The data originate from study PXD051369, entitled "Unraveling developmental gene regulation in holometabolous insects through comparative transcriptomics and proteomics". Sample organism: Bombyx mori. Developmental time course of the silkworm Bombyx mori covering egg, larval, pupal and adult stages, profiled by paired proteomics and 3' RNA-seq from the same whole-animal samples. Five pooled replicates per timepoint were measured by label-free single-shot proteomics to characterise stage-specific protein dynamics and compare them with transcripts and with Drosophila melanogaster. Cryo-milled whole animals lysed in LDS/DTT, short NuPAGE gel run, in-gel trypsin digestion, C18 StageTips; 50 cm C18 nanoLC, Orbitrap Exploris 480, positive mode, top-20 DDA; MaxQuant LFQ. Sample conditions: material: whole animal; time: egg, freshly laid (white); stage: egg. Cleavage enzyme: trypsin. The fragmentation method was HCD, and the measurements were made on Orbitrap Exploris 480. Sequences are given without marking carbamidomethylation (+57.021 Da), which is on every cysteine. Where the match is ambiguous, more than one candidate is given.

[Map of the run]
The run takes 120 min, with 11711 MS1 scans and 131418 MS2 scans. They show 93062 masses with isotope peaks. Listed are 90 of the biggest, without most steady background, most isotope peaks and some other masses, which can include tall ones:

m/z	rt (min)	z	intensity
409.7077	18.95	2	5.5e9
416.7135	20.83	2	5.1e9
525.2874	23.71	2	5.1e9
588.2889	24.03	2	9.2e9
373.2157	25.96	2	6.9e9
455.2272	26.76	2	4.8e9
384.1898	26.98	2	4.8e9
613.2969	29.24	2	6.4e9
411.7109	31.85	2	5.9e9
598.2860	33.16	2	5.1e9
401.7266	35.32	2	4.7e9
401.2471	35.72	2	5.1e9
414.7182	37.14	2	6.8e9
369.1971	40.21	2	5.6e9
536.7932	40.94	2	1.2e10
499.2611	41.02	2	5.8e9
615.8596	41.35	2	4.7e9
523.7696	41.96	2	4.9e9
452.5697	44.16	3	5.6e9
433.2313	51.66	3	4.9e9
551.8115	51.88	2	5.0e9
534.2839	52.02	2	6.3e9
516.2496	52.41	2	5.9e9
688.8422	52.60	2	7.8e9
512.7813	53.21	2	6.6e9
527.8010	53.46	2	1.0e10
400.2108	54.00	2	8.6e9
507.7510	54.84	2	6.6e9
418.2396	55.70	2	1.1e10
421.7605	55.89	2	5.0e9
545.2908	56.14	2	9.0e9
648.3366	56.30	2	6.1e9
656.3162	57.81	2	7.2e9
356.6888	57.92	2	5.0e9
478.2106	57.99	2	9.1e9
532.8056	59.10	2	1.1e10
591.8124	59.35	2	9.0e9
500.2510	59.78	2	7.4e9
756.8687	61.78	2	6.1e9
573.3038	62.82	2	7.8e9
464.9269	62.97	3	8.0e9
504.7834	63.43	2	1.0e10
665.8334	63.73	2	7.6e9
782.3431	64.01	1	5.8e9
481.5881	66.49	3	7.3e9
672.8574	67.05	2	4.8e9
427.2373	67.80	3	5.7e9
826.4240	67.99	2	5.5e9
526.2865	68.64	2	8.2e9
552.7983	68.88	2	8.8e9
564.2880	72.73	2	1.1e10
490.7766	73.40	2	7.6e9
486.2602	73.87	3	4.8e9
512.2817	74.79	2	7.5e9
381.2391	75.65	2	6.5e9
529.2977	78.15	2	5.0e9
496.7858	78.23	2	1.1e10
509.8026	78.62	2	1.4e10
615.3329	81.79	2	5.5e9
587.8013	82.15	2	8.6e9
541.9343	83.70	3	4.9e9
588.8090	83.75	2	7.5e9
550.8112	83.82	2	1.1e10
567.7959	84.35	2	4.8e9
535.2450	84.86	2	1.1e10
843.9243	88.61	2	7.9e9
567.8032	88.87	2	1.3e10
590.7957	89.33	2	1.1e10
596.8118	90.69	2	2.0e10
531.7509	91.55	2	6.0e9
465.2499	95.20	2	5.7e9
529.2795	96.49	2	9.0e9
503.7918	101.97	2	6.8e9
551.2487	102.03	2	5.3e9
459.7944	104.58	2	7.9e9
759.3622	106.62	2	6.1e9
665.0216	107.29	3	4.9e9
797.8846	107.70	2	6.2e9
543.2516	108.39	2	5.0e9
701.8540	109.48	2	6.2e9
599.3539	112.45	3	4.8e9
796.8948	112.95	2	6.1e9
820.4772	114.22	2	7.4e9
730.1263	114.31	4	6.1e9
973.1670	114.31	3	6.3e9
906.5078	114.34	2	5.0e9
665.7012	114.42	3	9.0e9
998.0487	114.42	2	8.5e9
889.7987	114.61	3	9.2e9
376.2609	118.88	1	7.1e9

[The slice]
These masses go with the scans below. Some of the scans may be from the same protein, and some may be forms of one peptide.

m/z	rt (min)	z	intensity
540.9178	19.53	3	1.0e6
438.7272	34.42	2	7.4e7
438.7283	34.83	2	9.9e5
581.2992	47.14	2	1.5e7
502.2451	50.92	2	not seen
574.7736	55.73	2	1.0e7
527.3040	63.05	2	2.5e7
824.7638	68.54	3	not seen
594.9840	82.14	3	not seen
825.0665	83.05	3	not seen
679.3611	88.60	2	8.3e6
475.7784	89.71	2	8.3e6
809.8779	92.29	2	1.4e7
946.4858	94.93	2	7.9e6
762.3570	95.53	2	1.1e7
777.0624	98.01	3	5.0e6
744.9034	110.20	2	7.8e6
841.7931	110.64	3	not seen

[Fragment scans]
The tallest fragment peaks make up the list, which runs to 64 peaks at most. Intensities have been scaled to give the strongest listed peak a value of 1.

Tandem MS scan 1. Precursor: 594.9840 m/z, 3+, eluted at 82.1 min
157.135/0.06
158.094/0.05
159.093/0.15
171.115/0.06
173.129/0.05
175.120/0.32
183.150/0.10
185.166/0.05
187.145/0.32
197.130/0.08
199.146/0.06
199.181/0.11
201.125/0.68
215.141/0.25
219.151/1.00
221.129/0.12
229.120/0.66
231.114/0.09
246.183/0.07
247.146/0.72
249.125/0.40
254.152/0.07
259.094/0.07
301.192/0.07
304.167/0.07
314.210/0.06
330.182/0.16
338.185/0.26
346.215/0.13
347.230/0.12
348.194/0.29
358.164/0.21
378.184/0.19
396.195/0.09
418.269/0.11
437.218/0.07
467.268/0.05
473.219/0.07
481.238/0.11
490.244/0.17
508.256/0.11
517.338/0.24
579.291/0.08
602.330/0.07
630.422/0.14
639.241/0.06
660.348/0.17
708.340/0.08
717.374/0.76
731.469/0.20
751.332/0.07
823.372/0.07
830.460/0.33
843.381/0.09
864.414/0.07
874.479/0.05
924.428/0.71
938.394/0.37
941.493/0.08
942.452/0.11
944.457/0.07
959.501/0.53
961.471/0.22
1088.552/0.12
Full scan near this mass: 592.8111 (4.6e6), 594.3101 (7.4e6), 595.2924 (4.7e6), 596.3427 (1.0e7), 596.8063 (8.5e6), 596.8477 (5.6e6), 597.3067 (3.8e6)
Best hit: ALDHAAEDDITIVATVK at M+1, firm, 99%
Assignments:
157.135	a2
201.125	y4-17(2+)
246.183	y2
314.210	int(TIV)
347.230	y3
418.269	y4
437.218	b4
490.244	b5-18
508.256	b5
517.338	y5
579.291	b6
602.330	y11(2+)
630.422	y6
708.340	b7
731.469	y7
823.372	b8
938.394	b9

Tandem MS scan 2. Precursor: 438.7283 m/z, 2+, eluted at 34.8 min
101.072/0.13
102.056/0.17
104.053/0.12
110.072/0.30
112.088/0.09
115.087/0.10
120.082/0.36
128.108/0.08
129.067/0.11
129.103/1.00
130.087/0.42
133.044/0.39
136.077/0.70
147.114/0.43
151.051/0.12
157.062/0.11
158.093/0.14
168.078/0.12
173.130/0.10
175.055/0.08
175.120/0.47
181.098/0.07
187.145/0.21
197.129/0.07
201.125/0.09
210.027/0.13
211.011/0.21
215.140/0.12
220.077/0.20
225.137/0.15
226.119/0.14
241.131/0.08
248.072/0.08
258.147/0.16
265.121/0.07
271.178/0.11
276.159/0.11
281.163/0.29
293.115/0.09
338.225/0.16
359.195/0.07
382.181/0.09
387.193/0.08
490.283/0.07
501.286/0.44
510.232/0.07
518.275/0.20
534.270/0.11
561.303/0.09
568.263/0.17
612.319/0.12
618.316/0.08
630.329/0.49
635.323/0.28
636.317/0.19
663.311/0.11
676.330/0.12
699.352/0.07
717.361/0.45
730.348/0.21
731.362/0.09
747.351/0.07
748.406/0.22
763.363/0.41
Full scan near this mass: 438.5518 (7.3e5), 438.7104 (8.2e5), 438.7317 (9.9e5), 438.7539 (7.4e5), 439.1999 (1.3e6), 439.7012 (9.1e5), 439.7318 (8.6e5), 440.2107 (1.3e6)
Best hit: TVDEREK, good, 85%
Assignments:
102.056	imm. E
112.088	imm. R-17
129.103	y1-18
130.087	y1-17
147.114	y1
173.130	a2
201.125	b2
258.147	y2-18
276.159	y2
561.303	y4
676.330	y5
730.348	b6

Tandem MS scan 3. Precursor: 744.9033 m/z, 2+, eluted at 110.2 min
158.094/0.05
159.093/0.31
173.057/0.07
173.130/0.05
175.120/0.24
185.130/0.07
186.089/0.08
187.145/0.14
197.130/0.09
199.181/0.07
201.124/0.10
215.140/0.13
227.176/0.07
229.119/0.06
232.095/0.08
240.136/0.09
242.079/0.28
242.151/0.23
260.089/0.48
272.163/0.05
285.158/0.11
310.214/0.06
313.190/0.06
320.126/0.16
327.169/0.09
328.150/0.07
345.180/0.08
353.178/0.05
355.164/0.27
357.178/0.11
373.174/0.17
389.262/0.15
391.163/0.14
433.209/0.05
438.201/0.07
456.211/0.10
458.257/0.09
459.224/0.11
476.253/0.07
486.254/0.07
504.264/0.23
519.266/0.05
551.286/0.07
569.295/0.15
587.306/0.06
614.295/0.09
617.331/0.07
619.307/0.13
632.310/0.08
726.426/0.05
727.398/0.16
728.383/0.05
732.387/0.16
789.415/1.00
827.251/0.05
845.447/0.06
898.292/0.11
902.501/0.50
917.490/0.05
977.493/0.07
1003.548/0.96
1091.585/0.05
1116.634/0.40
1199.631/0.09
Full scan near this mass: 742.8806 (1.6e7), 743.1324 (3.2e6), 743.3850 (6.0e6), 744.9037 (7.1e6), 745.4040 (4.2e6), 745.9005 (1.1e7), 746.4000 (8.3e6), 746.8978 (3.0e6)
Best hit: DGSLLTIGIDDTLR, firm, 99%
Assignments:
158.094	y1-17
173.057	b2
173.130	int(SL-28)
175.120	y1
187.145	int(LT-28)
197.130	int(LT-18)
199.181	int(LL-28)
201.124	int(SL)
215.140	int(LT)
227.176	int(LL)
229.119	int(ID)
232.095	a3
242.079	b3-18
260.089	b3
272.163	int(TIG)
345.180	a4
355.164	b4-18
373.174	b4
486.254	b5
569.295	b6-18
587.306	b6
619.307	y5
732.387	y6
789.415	y7
902.501	y8
1003.548	y9
1116.634	y10

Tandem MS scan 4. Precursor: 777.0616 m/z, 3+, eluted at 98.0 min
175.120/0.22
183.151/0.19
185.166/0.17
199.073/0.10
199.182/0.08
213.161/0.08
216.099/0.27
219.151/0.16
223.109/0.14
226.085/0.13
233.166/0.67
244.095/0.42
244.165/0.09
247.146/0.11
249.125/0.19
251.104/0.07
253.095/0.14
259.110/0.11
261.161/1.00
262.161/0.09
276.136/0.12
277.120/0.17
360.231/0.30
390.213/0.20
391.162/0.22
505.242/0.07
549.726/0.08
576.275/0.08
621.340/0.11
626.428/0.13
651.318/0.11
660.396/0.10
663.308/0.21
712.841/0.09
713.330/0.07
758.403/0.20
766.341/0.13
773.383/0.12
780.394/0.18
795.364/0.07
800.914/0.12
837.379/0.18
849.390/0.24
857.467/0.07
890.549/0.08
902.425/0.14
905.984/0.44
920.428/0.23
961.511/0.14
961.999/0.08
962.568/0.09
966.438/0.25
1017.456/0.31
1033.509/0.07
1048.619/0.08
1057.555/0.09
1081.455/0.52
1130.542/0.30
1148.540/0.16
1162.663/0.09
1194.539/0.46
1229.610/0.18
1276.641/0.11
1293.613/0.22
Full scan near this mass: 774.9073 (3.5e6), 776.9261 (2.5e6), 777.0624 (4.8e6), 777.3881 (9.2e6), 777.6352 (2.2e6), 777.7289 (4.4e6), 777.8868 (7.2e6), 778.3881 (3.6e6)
Best hit: NEFQPIGGPIKDIAWSADSQR, firm, 99%
Assignments:
175.120	y1
216.099	a2
226.085	b2-18
244.095	b2
390.213	y3
391.162	b3
505.242	y4
576.275	y5
663.308	y6
800.914	y15(2+)
849.390	y7
857.467	y16(2+)
902.425	y8-18
905.984	y17(2+)
920.428	y8
961.511	y18-17(2+)
1033.509	y9
1130.542	y10-18
1148.540	y10
1276.641	y11
Likely co-fragmented peptide: LFVLDEADEM[Oxidation]LSR [z=2] - b2 261.161, b3 360.231, y5 651.318, y6 766.341, y7 837.379, y9 1081.455, y10 1194.539, y11 1293.613

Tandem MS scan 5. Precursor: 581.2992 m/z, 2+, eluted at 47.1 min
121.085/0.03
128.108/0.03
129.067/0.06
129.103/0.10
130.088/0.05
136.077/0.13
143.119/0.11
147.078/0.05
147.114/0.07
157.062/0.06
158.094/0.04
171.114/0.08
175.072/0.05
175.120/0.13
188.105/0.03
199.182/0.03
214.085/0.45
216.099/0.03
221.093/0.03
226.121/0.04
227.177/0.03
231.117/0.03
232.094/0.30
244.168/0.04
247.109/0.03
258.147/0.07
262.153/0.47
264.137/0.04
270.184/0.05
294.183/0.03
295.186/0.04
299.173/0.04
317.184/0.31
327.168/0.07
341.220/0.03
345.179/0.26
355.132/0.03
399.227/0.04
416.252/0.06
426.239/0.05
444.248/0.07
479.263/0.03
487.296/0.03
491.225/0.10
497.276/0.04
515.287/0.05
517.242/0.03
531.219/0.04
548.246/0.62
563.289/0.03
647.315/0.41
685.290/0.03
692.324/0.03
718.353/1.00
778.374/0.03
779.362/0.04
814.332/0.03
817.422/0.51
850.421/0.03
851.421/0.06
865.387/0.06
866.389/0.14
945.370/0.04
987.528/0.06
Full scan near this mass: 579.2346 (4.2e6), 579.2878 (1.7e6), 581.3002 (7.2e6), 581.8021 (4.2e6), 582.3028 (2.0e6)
Best hit: SSGLVAVGGGDSR, firm, 99%
Assignments:
143.119	int(GL-28)
147.078	a2
157.062	b2-18
158.094	y1-17
171.114	int(GL)
175.072	b2
175.120	y1
214.085	b3-18
232.094	b3
258.147	int(SGL)
262.153	y2
270.184	int(GLV)
317.184	a4
327.168	b4-18
341.220	int(GLVA)
345.179	b4
416.252	a5
426.239	b5-18
444.248	b5
491.225	y5
497.276	b6-18
515.287	b6
531.219	y6-17
548.246	y6
647.315	y7
718.353	y8
817.422	y9
987.528	y11

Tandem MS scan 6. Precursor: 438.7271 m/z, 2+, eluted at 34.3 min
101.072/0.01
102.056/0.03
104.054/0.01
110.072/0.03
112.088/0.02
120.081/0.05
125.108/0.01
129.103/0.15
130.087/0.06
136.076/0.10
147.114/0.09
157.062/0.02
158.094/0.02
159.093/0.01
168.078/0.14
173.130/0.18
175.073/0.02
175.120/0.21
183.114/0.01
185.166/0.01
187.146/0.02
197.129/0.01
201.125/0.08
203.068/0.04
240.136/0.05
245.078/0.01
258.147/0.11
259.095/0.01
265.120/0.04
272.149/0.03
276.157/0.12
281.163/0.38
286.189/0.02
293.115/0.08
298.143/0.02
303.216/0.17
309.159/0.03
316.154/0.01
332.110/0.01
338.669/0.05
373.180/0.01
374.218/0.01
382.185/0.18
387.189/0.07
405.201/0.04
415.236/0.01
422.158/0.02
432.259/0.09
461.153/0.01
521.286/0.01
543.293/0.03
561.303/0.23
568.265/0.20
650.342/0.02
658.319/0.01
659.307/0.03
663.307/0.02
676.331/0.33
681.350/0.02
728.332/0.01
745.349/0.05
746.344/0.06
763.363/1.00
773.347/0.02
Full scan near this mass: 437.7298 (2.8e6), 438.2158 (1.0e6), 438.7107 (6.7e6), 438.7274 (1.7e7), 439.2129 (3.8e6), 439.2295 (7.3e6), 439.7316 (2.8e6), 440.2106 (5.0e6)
The same precursor as scan 2. Shared peaks include that scan's b2, y1, y2, y4 and y5.
Best hit: TVDEREK, firm, 99%
Assignments:
102.056	imm. E
112.088	imm. R-17
129.103	y1-18
130.087	y1-17
147.114	y1
173.130	a2
183.114	b2-18
201.125	b2
258.147	y2-18
272.149	y4-18(2+)
276.157	y2
298.143	b3-18
316.154	b3
338.669	y5(2+)
415.236	y3-17
432.259	y3
543.293	y4-18
561.303	y4
658.319	y5-18
659.307	y5-17
676.331	y5

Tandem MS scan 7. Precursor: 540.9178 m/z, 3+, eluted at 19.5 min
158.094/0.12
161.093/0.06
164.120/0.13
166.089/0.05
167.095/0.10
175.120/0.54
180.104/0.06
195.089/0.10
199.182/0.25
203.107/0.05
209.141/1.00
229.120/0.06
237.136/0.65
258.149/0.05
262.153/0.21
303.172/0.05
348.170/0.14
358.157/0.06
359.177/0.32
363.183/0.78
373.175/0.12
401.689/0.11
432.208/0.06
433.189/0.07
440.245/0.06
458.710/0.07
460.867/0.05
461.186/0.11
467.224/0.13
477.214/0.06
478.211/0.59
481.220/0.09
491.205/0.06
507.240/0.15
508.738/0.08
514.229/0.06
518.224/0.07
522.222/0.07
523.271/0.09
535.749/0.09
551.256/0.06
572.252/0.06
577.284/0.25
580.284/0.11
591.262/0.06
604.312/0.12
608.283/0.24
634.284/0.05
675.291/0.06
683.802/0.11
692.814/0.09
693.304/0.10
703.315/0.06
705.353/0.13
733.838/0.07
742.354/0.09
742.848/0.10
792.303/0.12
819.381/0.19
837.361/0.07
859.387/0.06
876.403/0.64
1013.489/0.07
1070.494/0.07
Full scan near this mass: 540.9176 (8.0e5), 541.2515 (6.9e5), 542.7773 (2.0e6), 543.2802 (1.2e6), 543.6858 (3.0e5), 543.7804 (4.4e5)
Best hit: HVEGQGHGNQVN[Deamidated]GMR, firm, 99%
Assignments:
158.094	y1-17
167.095	int(GH-28)
175.120	y1
195.089	int(GH)
209.141	a2
229.120	int(VE)
237.136	b2
348.170	b3-18
363.183	y3
373.175	b7(2+)
401.689	b8(2+)
458.710	b9(2+)
461.186	y4-17
478.211	y4
507.240	y9(2+)
514.229	b10-17(2+)
535.749	y10(2+)
551.256	b5
577.284	y5
580.284	a6
591.262	b6-17
608.283	b6
683.802	y13-18(2+)
692.814	y13(2+)
705.353	y6
733.838	y14-17(2+)
742.354	y14(2+)
819.381	y7
859.387	y8-17
876.403	y8
1070.494	y10

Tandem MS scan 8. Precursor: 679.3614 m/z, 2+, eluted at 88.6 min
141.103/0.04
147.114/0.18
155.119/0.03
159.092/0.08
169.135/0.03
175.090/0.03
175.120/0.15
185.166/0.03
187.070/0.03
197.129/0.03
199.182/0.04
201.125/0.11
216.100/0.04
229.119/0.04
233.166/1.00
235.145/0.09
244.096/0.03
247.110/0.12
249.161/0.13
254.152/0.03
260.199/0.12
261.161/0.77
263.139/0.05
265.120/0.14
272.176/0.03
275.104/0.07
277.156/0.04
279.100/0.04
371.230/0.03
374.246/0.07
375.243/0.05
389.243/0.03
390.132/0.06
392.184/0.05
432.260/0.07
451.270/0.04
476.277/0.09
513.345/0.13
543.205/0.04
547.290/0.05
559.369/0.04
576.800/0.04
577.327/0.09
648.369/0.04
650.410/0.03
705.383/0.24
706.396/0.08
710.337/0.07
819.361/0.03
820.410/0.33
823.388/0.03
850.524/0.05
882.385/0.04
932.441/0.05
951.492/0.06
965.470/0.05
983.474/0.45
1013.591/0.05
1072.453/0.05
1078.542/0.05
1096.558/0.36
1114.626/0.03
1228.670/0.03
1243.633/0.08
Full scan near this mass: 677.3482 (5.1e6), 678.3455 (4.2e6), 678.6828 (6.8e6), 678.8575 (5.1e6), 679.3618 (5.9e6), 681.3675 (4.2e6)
Best hit: IFLYDGATSELK at M+1, firm, 99%
Assignments:
147.114	y1
233.166	a2
244.096	int(DGA)
249.161	int(LY-28)
260.199	y2
261.161	b2
277.156	int(LY)
279.100	int(YD)
371.230	y3-18
374.246	b3
389.243	y3
392.184	int(LYD)
476.277	y4
577.327	y5
705.383	y7
820.410	y8
965.470	y9-18
983.474	y9
1078.542	y10-18
1096.558	y10
1243.633	y11

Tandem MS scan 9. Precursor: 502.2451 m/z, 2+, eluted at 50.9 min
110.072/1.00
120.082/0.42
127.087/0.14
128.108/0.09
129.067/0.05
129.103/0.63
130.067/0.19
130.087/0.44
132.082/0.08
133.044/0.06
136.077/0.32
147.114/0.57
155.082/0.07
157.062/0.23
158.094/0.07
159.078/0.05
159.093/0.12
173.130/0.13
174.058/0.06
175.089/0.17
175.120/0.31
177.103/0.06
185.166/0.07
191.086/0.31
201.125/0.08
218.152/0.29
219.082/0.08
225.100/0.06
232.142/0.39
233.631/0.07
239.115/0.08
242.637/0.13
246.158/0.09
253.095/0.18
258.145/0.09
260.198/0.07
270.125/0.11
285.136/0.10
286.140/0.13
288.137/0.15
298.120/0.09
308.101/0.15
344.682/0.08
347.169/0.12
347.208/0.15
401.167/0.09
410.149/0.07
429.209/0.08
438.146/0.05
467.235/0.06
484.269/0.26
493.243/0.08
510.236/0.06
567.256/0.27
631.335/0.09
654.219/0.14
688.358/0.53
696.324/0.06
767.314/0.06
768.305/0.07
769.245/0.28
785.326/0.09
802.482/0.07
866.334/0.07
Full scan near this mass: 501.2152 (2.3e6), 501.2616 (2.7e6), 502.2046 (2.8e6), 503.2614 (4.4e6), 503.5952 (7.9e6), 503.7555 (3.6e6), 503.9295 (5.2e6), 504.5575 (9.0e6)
Best hit: EWGFHTAR, firm, 99%
Assignments:
110.072	imm. H
120.082	imm. F
158.094	y1-17
159.093	imm. W
175.120	y1
233.631	y4-18(2+)
242.637	y4(2+)
246.158	y2
288.137	a2
298.120	b2-18
344.682	y6(2+)
347.208	y3
429.209	y7-17(2+)
467.235	y4-17
484.269	y4
493.243	p-18(2+)
631.335	y5
688.358	y6

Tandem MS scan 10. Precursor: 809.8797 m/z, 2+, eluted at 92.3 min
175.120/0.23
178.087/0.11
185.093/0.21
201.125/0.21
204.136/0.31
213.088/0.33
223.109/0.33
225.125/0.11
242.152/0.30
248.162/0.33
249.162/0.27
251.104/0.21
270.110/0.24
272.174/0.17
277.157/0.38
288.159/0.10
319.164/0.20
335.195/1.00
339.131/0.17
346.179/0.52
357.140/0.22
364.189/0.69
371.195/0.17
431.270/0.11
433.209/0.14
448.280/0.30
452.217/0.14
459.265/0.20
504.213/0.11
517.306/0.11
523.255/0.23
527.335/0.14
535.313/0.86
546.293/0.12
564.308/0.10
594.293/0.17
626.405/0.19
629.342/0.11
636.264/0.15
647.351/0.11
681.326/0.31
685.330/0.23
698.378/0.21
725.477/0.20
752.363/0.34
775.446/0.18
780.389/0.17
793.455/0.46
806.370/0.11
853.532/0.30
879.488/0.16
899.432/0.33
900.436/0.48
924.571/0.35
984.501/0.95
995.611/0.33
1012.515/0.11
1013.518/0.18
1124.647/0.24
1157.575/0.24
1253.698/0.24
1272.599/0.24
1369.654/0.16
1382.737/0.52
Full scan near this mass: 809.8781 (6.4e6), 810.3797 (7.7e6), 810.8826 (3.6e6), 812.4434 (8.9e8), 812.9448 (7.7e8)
Best hit: YSPDGSLFASAGFDGK, good, 90%
Assignments:
204.136	y2
223.109	a2
251.104	b2
319.164	y3
523.255	y5
594.293	y6
681.326	y7
752.363	y8
899.432	y9
1012.515	y10

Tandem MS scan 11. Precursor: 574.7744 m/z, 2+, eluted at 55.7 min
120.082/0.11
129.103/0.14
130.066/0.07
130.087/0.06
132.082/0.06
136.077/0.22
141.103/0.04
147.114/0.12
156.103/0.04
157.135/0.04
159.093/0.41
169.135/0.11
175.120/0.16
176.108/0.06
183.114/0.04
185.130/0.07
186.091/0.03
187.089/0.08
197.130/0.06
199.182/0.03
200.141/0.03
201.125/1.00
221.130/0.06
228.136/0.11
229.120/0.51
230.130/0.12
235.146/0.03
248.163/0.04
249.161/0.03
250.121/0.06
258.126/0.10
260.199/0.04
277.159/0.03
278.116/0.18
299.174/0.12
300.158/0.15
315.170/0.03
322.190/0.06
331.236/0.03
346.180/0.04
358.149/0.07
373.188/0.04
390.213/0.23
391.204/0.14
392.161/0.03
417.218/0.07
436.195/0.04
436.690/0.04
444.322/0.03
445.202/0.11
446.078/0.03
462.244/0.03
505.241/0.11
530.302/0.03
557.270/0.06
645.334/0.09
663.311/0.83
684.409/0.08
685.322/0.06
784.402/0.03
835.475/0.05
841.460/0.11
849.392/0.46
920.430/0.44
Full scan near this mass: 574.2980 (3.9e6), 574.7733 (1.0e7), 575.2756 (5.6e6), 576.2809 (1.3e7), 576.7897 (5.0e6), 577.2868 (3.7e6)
Compared with scan 4, the neutral mass is about 1180.63 Da lighter. Recurring here: that scan's y1, y3, y4, y6, y7 and y8.
Best hit: DIAWSADSQR, firm, 99%
Assignments:
157.135	int(IA-28)
159.093	imm. W
175.120	y1
185.130	int(IA)
201.125	a2
229.120	b2
230.130	int(AW-28)
258.126	int(AW)
300.158	b3
373.188	y3-17
390.213	y3
505.241	y4
663.311	y6
849.392	y7
920.430	y8

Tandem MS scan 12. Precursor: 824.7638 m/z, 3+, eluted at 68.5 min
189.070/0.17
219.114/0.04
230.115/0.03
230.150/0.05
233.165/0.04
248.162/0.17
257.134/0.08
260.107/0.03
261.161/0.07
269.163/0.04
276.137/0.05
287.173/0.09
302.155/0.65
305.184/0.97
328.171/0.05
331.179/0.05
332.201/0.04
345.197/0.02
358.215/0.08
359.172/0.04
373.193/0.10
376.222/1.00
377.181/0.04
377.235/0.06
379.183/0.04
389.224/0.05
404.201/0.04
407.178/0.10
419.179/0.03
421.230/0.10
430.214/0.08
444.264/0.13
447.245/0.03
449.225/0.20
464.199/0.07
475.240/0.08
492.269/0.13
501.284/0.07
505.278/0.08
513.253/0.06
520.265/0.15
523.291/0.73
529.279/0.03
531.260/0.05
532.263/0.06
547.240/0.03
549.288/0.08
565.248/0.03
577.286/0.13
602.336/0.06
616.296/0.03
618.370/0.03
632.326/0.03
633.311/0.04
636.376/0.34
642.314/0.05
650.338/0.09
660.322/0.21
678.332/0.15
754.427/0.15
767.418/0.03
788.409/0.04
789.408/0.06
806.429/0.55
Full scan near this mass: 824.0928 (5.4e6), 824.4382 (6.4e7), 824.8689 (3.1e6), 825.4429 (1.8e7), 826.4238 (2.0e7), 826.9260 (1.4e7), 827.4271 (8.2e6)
Best hit: KAEPTAEGATPTYTGAAVPLGSQPR at M+2, tentative, 40%
Assignments:
650.338	y13-17(2+)
754.427	y7

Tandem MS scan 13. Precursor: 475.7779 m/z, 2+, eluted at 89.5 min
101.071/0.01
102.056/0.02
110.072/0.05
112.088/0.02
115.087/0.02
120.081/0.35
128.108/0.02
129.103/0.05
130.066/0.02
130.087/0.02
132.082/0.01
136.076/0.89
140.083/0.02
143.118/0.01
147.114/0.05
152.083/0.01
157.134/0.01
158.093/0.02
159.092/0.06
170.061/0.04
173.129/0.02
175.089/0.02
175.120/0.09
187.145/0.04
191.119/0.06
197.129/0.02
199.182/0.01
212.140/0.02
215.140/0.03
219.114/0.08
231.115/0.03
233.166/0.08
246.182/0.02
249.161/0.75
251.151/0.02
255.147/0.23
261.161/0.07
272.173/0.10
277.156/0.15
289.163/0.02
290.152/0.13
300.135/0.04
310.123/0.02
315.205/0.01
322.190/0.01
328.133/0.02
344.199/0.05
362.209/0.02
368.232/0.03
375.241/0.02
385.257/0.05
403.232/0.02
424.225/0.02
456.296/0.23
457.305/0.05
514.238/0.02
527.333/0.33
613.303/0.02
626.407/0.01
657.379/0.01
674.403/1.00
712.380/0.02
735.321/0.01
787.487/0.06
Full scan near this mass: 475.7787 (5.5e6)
Best hit: YIFAALPR, firm, 99%
Assignments:
112.088	imm. R-17
120.081	imm. F
136.076	imm. Y
158.093	y1-17
175.120	y1
191.119	int(FA-28)
219.114	int(FA)
233.166	int(IF-28)
249.161	a2
255.147	y2-17
261.161	int(IF)
272.173	y2
277.156	b2
290.152	int(FAA)
368.232	y3-17
385.257	y3
424.225	b3
456.296	y4
527.333	y5
657.379	y6-17
674.403	y6
787.487	y7

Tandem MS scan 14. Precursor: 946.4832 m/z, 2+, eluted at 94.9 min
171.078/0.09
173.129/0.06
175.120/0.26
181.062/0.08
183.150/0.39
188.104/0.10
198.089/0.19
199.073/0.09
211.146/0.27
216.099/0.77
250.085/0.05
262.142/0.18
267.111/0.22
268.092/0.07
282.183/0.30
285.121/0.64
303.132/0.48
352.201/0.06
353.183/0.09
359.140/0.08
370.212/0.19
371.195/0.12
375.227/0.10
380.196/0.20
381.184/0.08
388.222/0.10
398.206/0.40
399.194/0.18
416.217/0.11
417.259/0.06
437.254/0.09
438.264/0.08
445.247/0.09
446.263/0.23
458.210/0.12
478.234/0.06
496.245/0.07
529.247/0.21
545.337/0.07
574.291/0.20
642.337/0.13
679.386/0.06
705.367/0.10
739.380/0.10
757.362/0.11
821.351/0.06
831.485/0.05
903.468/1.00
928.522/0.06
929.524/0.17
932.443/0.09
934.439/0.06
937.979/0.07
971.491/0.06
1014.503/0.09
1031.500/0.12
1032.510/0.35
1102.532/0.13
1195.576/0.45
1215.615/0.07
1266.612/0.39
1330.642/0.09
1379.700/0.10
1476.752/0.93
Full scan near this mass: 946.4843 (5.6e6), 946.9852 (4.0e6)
Best hit: QSSLPLAYEPTCVAIDK, firm, 99%
Assignments:
183.150	int(LP-28)
188.104	a2
198.089	b2-18
199.073	b2-17
211.146	int(LP)
216.099	b2
262.142	y2
282.183	int(PLA)
285.121	b3-18
303.132	b3
359.140	int(PTC)
375.227	y3
388.222	a4
398.206	b4-18
399.194	b4-17
416.217	b4
445.247	int(PLAY)
446.263	y4
458.210	int(PTCV)
496.245	b5-17
529.247	int(PTCVA)
545.337	y5
574.291	int(PLAYE)
642.337	int(PTCVAI)
679.386	b7-18
705.367	y6
903.468	y8
937.979	p-17(2+)
971.491	b9-18
1014.503	y9-18
1032.510	y9
1195.576	y10
1266.612	y11
1379.700	y12
1476.752	y13

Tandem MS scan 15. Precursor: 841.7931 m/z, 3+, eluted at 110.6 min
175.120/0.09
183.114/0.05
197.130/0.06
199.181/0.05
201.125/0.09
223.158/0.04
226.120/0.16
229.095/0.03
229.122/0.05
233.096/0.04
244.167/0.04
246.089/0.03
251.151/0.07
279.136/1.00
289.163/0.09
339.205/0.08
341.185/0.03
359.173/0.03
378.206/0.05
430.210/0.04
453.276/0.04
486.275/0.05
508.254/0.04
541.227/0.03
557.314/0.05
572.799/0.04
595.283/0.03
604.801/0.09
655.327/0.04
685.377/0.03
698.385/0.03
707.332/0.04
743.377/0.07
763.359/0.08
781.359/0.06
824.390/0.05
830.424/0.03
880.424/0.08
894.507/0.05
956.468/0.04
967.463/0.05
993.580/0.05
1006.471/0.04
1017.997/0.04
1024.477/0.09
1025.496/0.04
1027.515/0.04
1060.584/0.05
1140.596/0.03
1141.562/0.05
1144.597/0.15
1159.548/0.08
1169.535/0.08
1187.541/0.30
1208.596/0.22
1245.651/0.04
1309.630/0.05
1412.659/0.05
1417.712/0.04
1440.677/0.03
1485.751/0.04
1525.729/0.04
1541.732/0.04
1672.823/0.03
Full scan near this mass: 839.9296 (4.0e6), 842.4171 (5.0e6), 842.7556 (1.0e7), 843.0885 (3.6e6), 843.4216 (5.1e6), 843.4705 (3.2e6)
Best hit: HLISVSLSGVINYLDVDNPDKPK, good, 90%
Assignments:
223.158	a2
244.167	y2
251.151	b2
341.185	y6-17(2+)
698.385	y6
894.507	b9
993.580	b10
1027.515	y9
1140.596	y10
1417.712	y12
Likely co-fragmented peptide: LSENNVEVVTMTPGSLFHM[Oxidation]FTR [z=3] - y1 175.120, b2 201.125, y5 707.332, y10 1208.596, y12 1440.677, y13 1541.732

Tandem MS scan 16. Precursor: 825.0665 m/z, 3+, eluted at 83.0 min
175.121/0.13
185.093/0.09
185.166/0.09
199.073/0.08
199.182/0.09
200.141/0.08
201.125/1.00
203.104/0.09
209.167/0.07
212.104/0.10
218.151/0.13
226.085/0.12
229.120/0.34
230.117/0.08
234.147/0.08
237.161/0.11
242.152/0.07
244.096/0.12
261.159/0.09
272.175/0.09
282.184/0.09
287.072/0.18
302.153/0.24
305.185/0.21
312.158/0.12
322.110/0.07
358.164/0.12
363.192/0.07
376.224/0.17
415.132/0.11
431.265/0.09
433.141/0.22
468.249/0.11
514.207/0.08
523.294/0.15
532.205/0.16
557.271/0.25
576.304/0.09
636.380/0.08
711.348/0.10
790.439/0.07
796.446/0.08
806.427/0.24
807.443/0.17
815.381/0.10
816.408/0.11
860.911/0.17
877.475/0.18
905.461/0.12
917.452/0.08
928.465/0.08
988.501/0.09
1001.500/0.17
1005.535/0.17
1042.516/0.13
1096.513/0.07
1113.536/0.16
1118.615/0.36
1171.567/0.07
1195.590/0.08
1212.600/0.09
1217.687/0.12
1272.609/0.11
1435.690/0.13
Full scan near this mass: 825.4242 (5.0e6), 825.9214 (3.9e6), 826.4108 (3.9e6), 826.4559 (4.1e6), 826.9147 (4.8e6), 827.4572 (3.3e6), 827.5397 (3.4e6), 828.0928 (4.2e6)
Best hit: DIENPAIADVYTEHSCQVNVAK, firm, 99%
Assignments:
200.141	y2-18
201.125	a2
218.151	y2
229.120	b2
282.184	int(PAI)
358.164	b3
431.265	y4
468.249	int(PAIAD)
860.911	y15(2+)
905.461	y8
917.452	y16(2+)
1001.500	y18(2+)
1042.516	y9
1171.567	y10
1272.609	y11
1435.690	y12

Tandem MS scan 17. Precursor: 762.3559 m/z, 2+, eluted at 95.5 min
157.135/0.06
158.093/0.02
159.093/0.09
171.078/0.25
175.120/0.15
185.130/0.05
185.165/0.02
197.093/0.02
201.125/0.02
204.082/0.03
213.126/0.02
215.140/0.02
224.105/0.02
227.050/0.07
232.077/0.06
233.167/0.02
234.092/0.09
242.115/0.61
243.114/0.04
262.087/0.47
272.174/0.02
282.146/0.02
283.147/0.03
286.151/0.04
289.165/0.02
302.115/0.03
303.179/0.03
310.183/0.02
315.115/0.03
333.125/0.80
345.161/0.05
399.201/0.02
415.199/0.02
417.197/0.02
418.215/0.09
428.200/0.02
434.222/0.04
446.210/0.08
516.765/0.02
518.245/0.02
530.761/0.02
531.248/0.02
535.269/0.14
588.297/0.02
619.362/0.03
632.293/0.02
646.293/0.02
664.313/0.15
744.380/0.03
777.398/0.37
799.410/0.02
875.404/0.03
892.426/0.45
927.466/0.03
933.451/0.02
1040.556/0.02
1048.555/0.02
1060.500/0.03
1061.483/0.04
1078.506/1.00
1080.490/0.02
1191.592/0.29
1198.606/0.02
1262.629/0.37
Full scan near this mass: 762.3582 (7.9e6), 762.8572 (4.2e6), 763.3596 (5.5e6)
Best hit: TCAIWDIETMQR, firm, 99%
Assignments:
157.135	int(AI-28)
158.093	y1-17
159.093	imm. W
175.120	y1
185.130	int(AI)
204.082	int(CA-28)
232.077	int(CA)
234.092	a2
262.087	b2
286.151	y2-17
302.115	int(WD)
303.179	y2
315.115	b3-18
333.125	b3
345.161	int(CAI)
415.199	int(IWD)
417.197	y3-17
418.215	a4
428.200	b4-18
434.222	y3
446.210	b4
518.245	y4-17
531.248	y8-17(2+)
535.269	y4
632.293	b5
664.313	y5
777.398	y6
875.404	y7-17
892.426	y7
1060.500	y8-18
1061.483	y8-17
1078.506	y8
1191.592	y9
1262.629	y10

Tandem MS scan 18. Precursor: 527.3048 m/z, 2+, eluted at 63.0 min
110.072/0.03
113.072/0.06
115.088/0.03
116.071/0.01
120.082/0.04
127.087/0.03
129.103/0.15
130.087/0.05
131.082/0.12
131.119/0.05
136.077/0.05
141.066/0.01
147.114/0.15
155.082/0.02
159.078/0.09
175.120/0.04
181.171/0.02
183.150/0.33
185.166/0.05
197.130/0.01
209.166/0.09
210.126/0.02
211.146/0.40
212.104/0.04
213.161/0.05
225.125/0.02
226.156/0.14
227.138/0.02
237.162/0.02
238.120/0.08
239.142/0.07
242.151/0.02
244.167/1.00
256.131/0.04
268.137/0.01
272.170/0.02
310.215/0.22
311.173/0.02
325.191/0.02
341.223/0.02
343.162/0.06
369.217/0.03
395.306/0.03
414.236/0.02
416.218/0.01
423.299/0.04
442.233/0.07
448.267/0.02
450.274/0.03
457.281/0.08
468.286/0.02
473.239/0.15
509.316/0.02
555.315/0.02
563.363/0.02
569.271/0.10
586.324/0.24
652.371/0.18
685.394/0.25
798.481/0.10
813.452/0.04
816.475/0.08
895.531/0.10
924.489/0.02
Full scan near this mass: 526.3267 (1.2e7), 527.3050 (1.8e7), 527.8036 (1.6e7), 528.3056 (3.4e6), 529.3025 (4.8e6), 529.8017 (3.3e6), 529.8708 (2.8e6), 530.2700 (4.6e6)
Best hit: GTPLVLGGDPK, firm, 99%
Assignments:
129.103	y1-18
130.087	y1-17
131.082	a2
141.066	b2-18
147.114	y1
159.078	b2
183.150	int(PL-28)
185.166	int(LV-28)
211.146	int(PL)
213.161	int(LV)
226.156	y2-18
227.138	y2-17
238.120	b3-18
244.167	y2
256.131	b3
310.215	int(PLV)
341.223	a4
343.162	int(LGGD)
369.217	b4
416.218	y4
423.299	int(PLVL)
448.267	y9(2+)
450.274	b5-18
468.286	b5
473.239	y5
563.363	b6-18
586.324	y6
685.394	y7
798.481	y8
895.531	y9

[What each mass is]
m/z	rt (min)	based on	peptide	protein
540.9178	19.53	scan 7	HVEGQGHGNQVN[Deamidated]GMR	Actin-interacting protein 1 (A0A8R2AI39)
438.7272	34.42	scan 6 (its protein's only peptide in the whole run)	TVDEREK	Paired domain-containing protein (A0A8R2M9S4) (rests on one peptide)
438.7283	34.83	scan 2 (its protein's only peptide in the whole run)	TVDEREK	Paired domain-containing protein (A0A8R2M9S4) (rests on one peptide)
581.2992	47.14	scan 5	SSGLVAVGGGDSR	Actin-interacting protein 1 (A0A8R2AI39)
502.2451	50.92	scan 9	EWGFHTAR	Actin-interacting protein 1 (A0A8R2AI39)
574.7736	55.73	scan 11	DIAWSADSQR	Actin-interacting protein 1 (A0A8R2AI39)
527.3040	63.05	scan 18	GTPLVLGGDPK	Actin-interacting protein 1 (A0A8R2AI39)
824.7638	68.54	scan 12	KAEPTAEGATPTYTGAAVPLGSQPR at M+2 (only a guess)	Actin-interacting protein 1 (A0A8R2AI39), if the peptide is right
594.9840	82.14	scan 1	ALDHAAEDDITIVATVK at M+1	Actin-interacting protein 1 (A0A8R2AI39)
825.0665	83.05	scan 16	DIENPAIADVYTEHSCQVNVAK	Actin-interacting protein 1 (A0A8R2AI39)
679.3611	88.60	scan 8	IFLYDGATSELK at M+1	Actin-interacting protein 1 (A0A8R2AI39)
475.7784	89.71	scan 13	YIFAALPR	Actin-interacting protein 1 (A0A8R2AI39)
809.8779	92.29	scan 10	YSPDGSLFASAGFDGK	Actin-interacting protein 1 (A0A8R2AI39)
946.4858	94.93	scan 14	QSSLPLAYEPTCVAIDK	Actin-interacting protein 1 (A0A8R2AI39)
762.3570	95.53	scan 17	TCAIWDIETMQR	Actin-interacting protein 1 (A0A8R2AI39)
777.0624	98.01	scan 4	NEFQPIGGPIKDIAWSADSQR	Actin-interacting protein 1 (A0A8R2AI39)
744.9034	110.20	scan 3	DGSLLTIGIDDTLR	Actin-interacting protein 1 (A0A8R2AI39)
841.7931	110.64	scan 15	HLISVSLSGVINYLDVDNPDKPK	Actin-interacting protein 1 (A0A8R2AI39)

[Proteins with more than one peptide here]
- Scans 1, 3, 4, 5, 7, 8, 9, 10, 11, 13, 14, 15, 16, 17 and 18: 15 peptides of Actin-interacting protein 1 (A0A8R2AI39). These scans cover residues 7-14, 18-28, 44-65, 96-116, 197-224, 256-267, 290-312, 355-369, 373-386, 412-428, 439-468 and 525-532 of its 605 residues. Scan 12 may belong here too.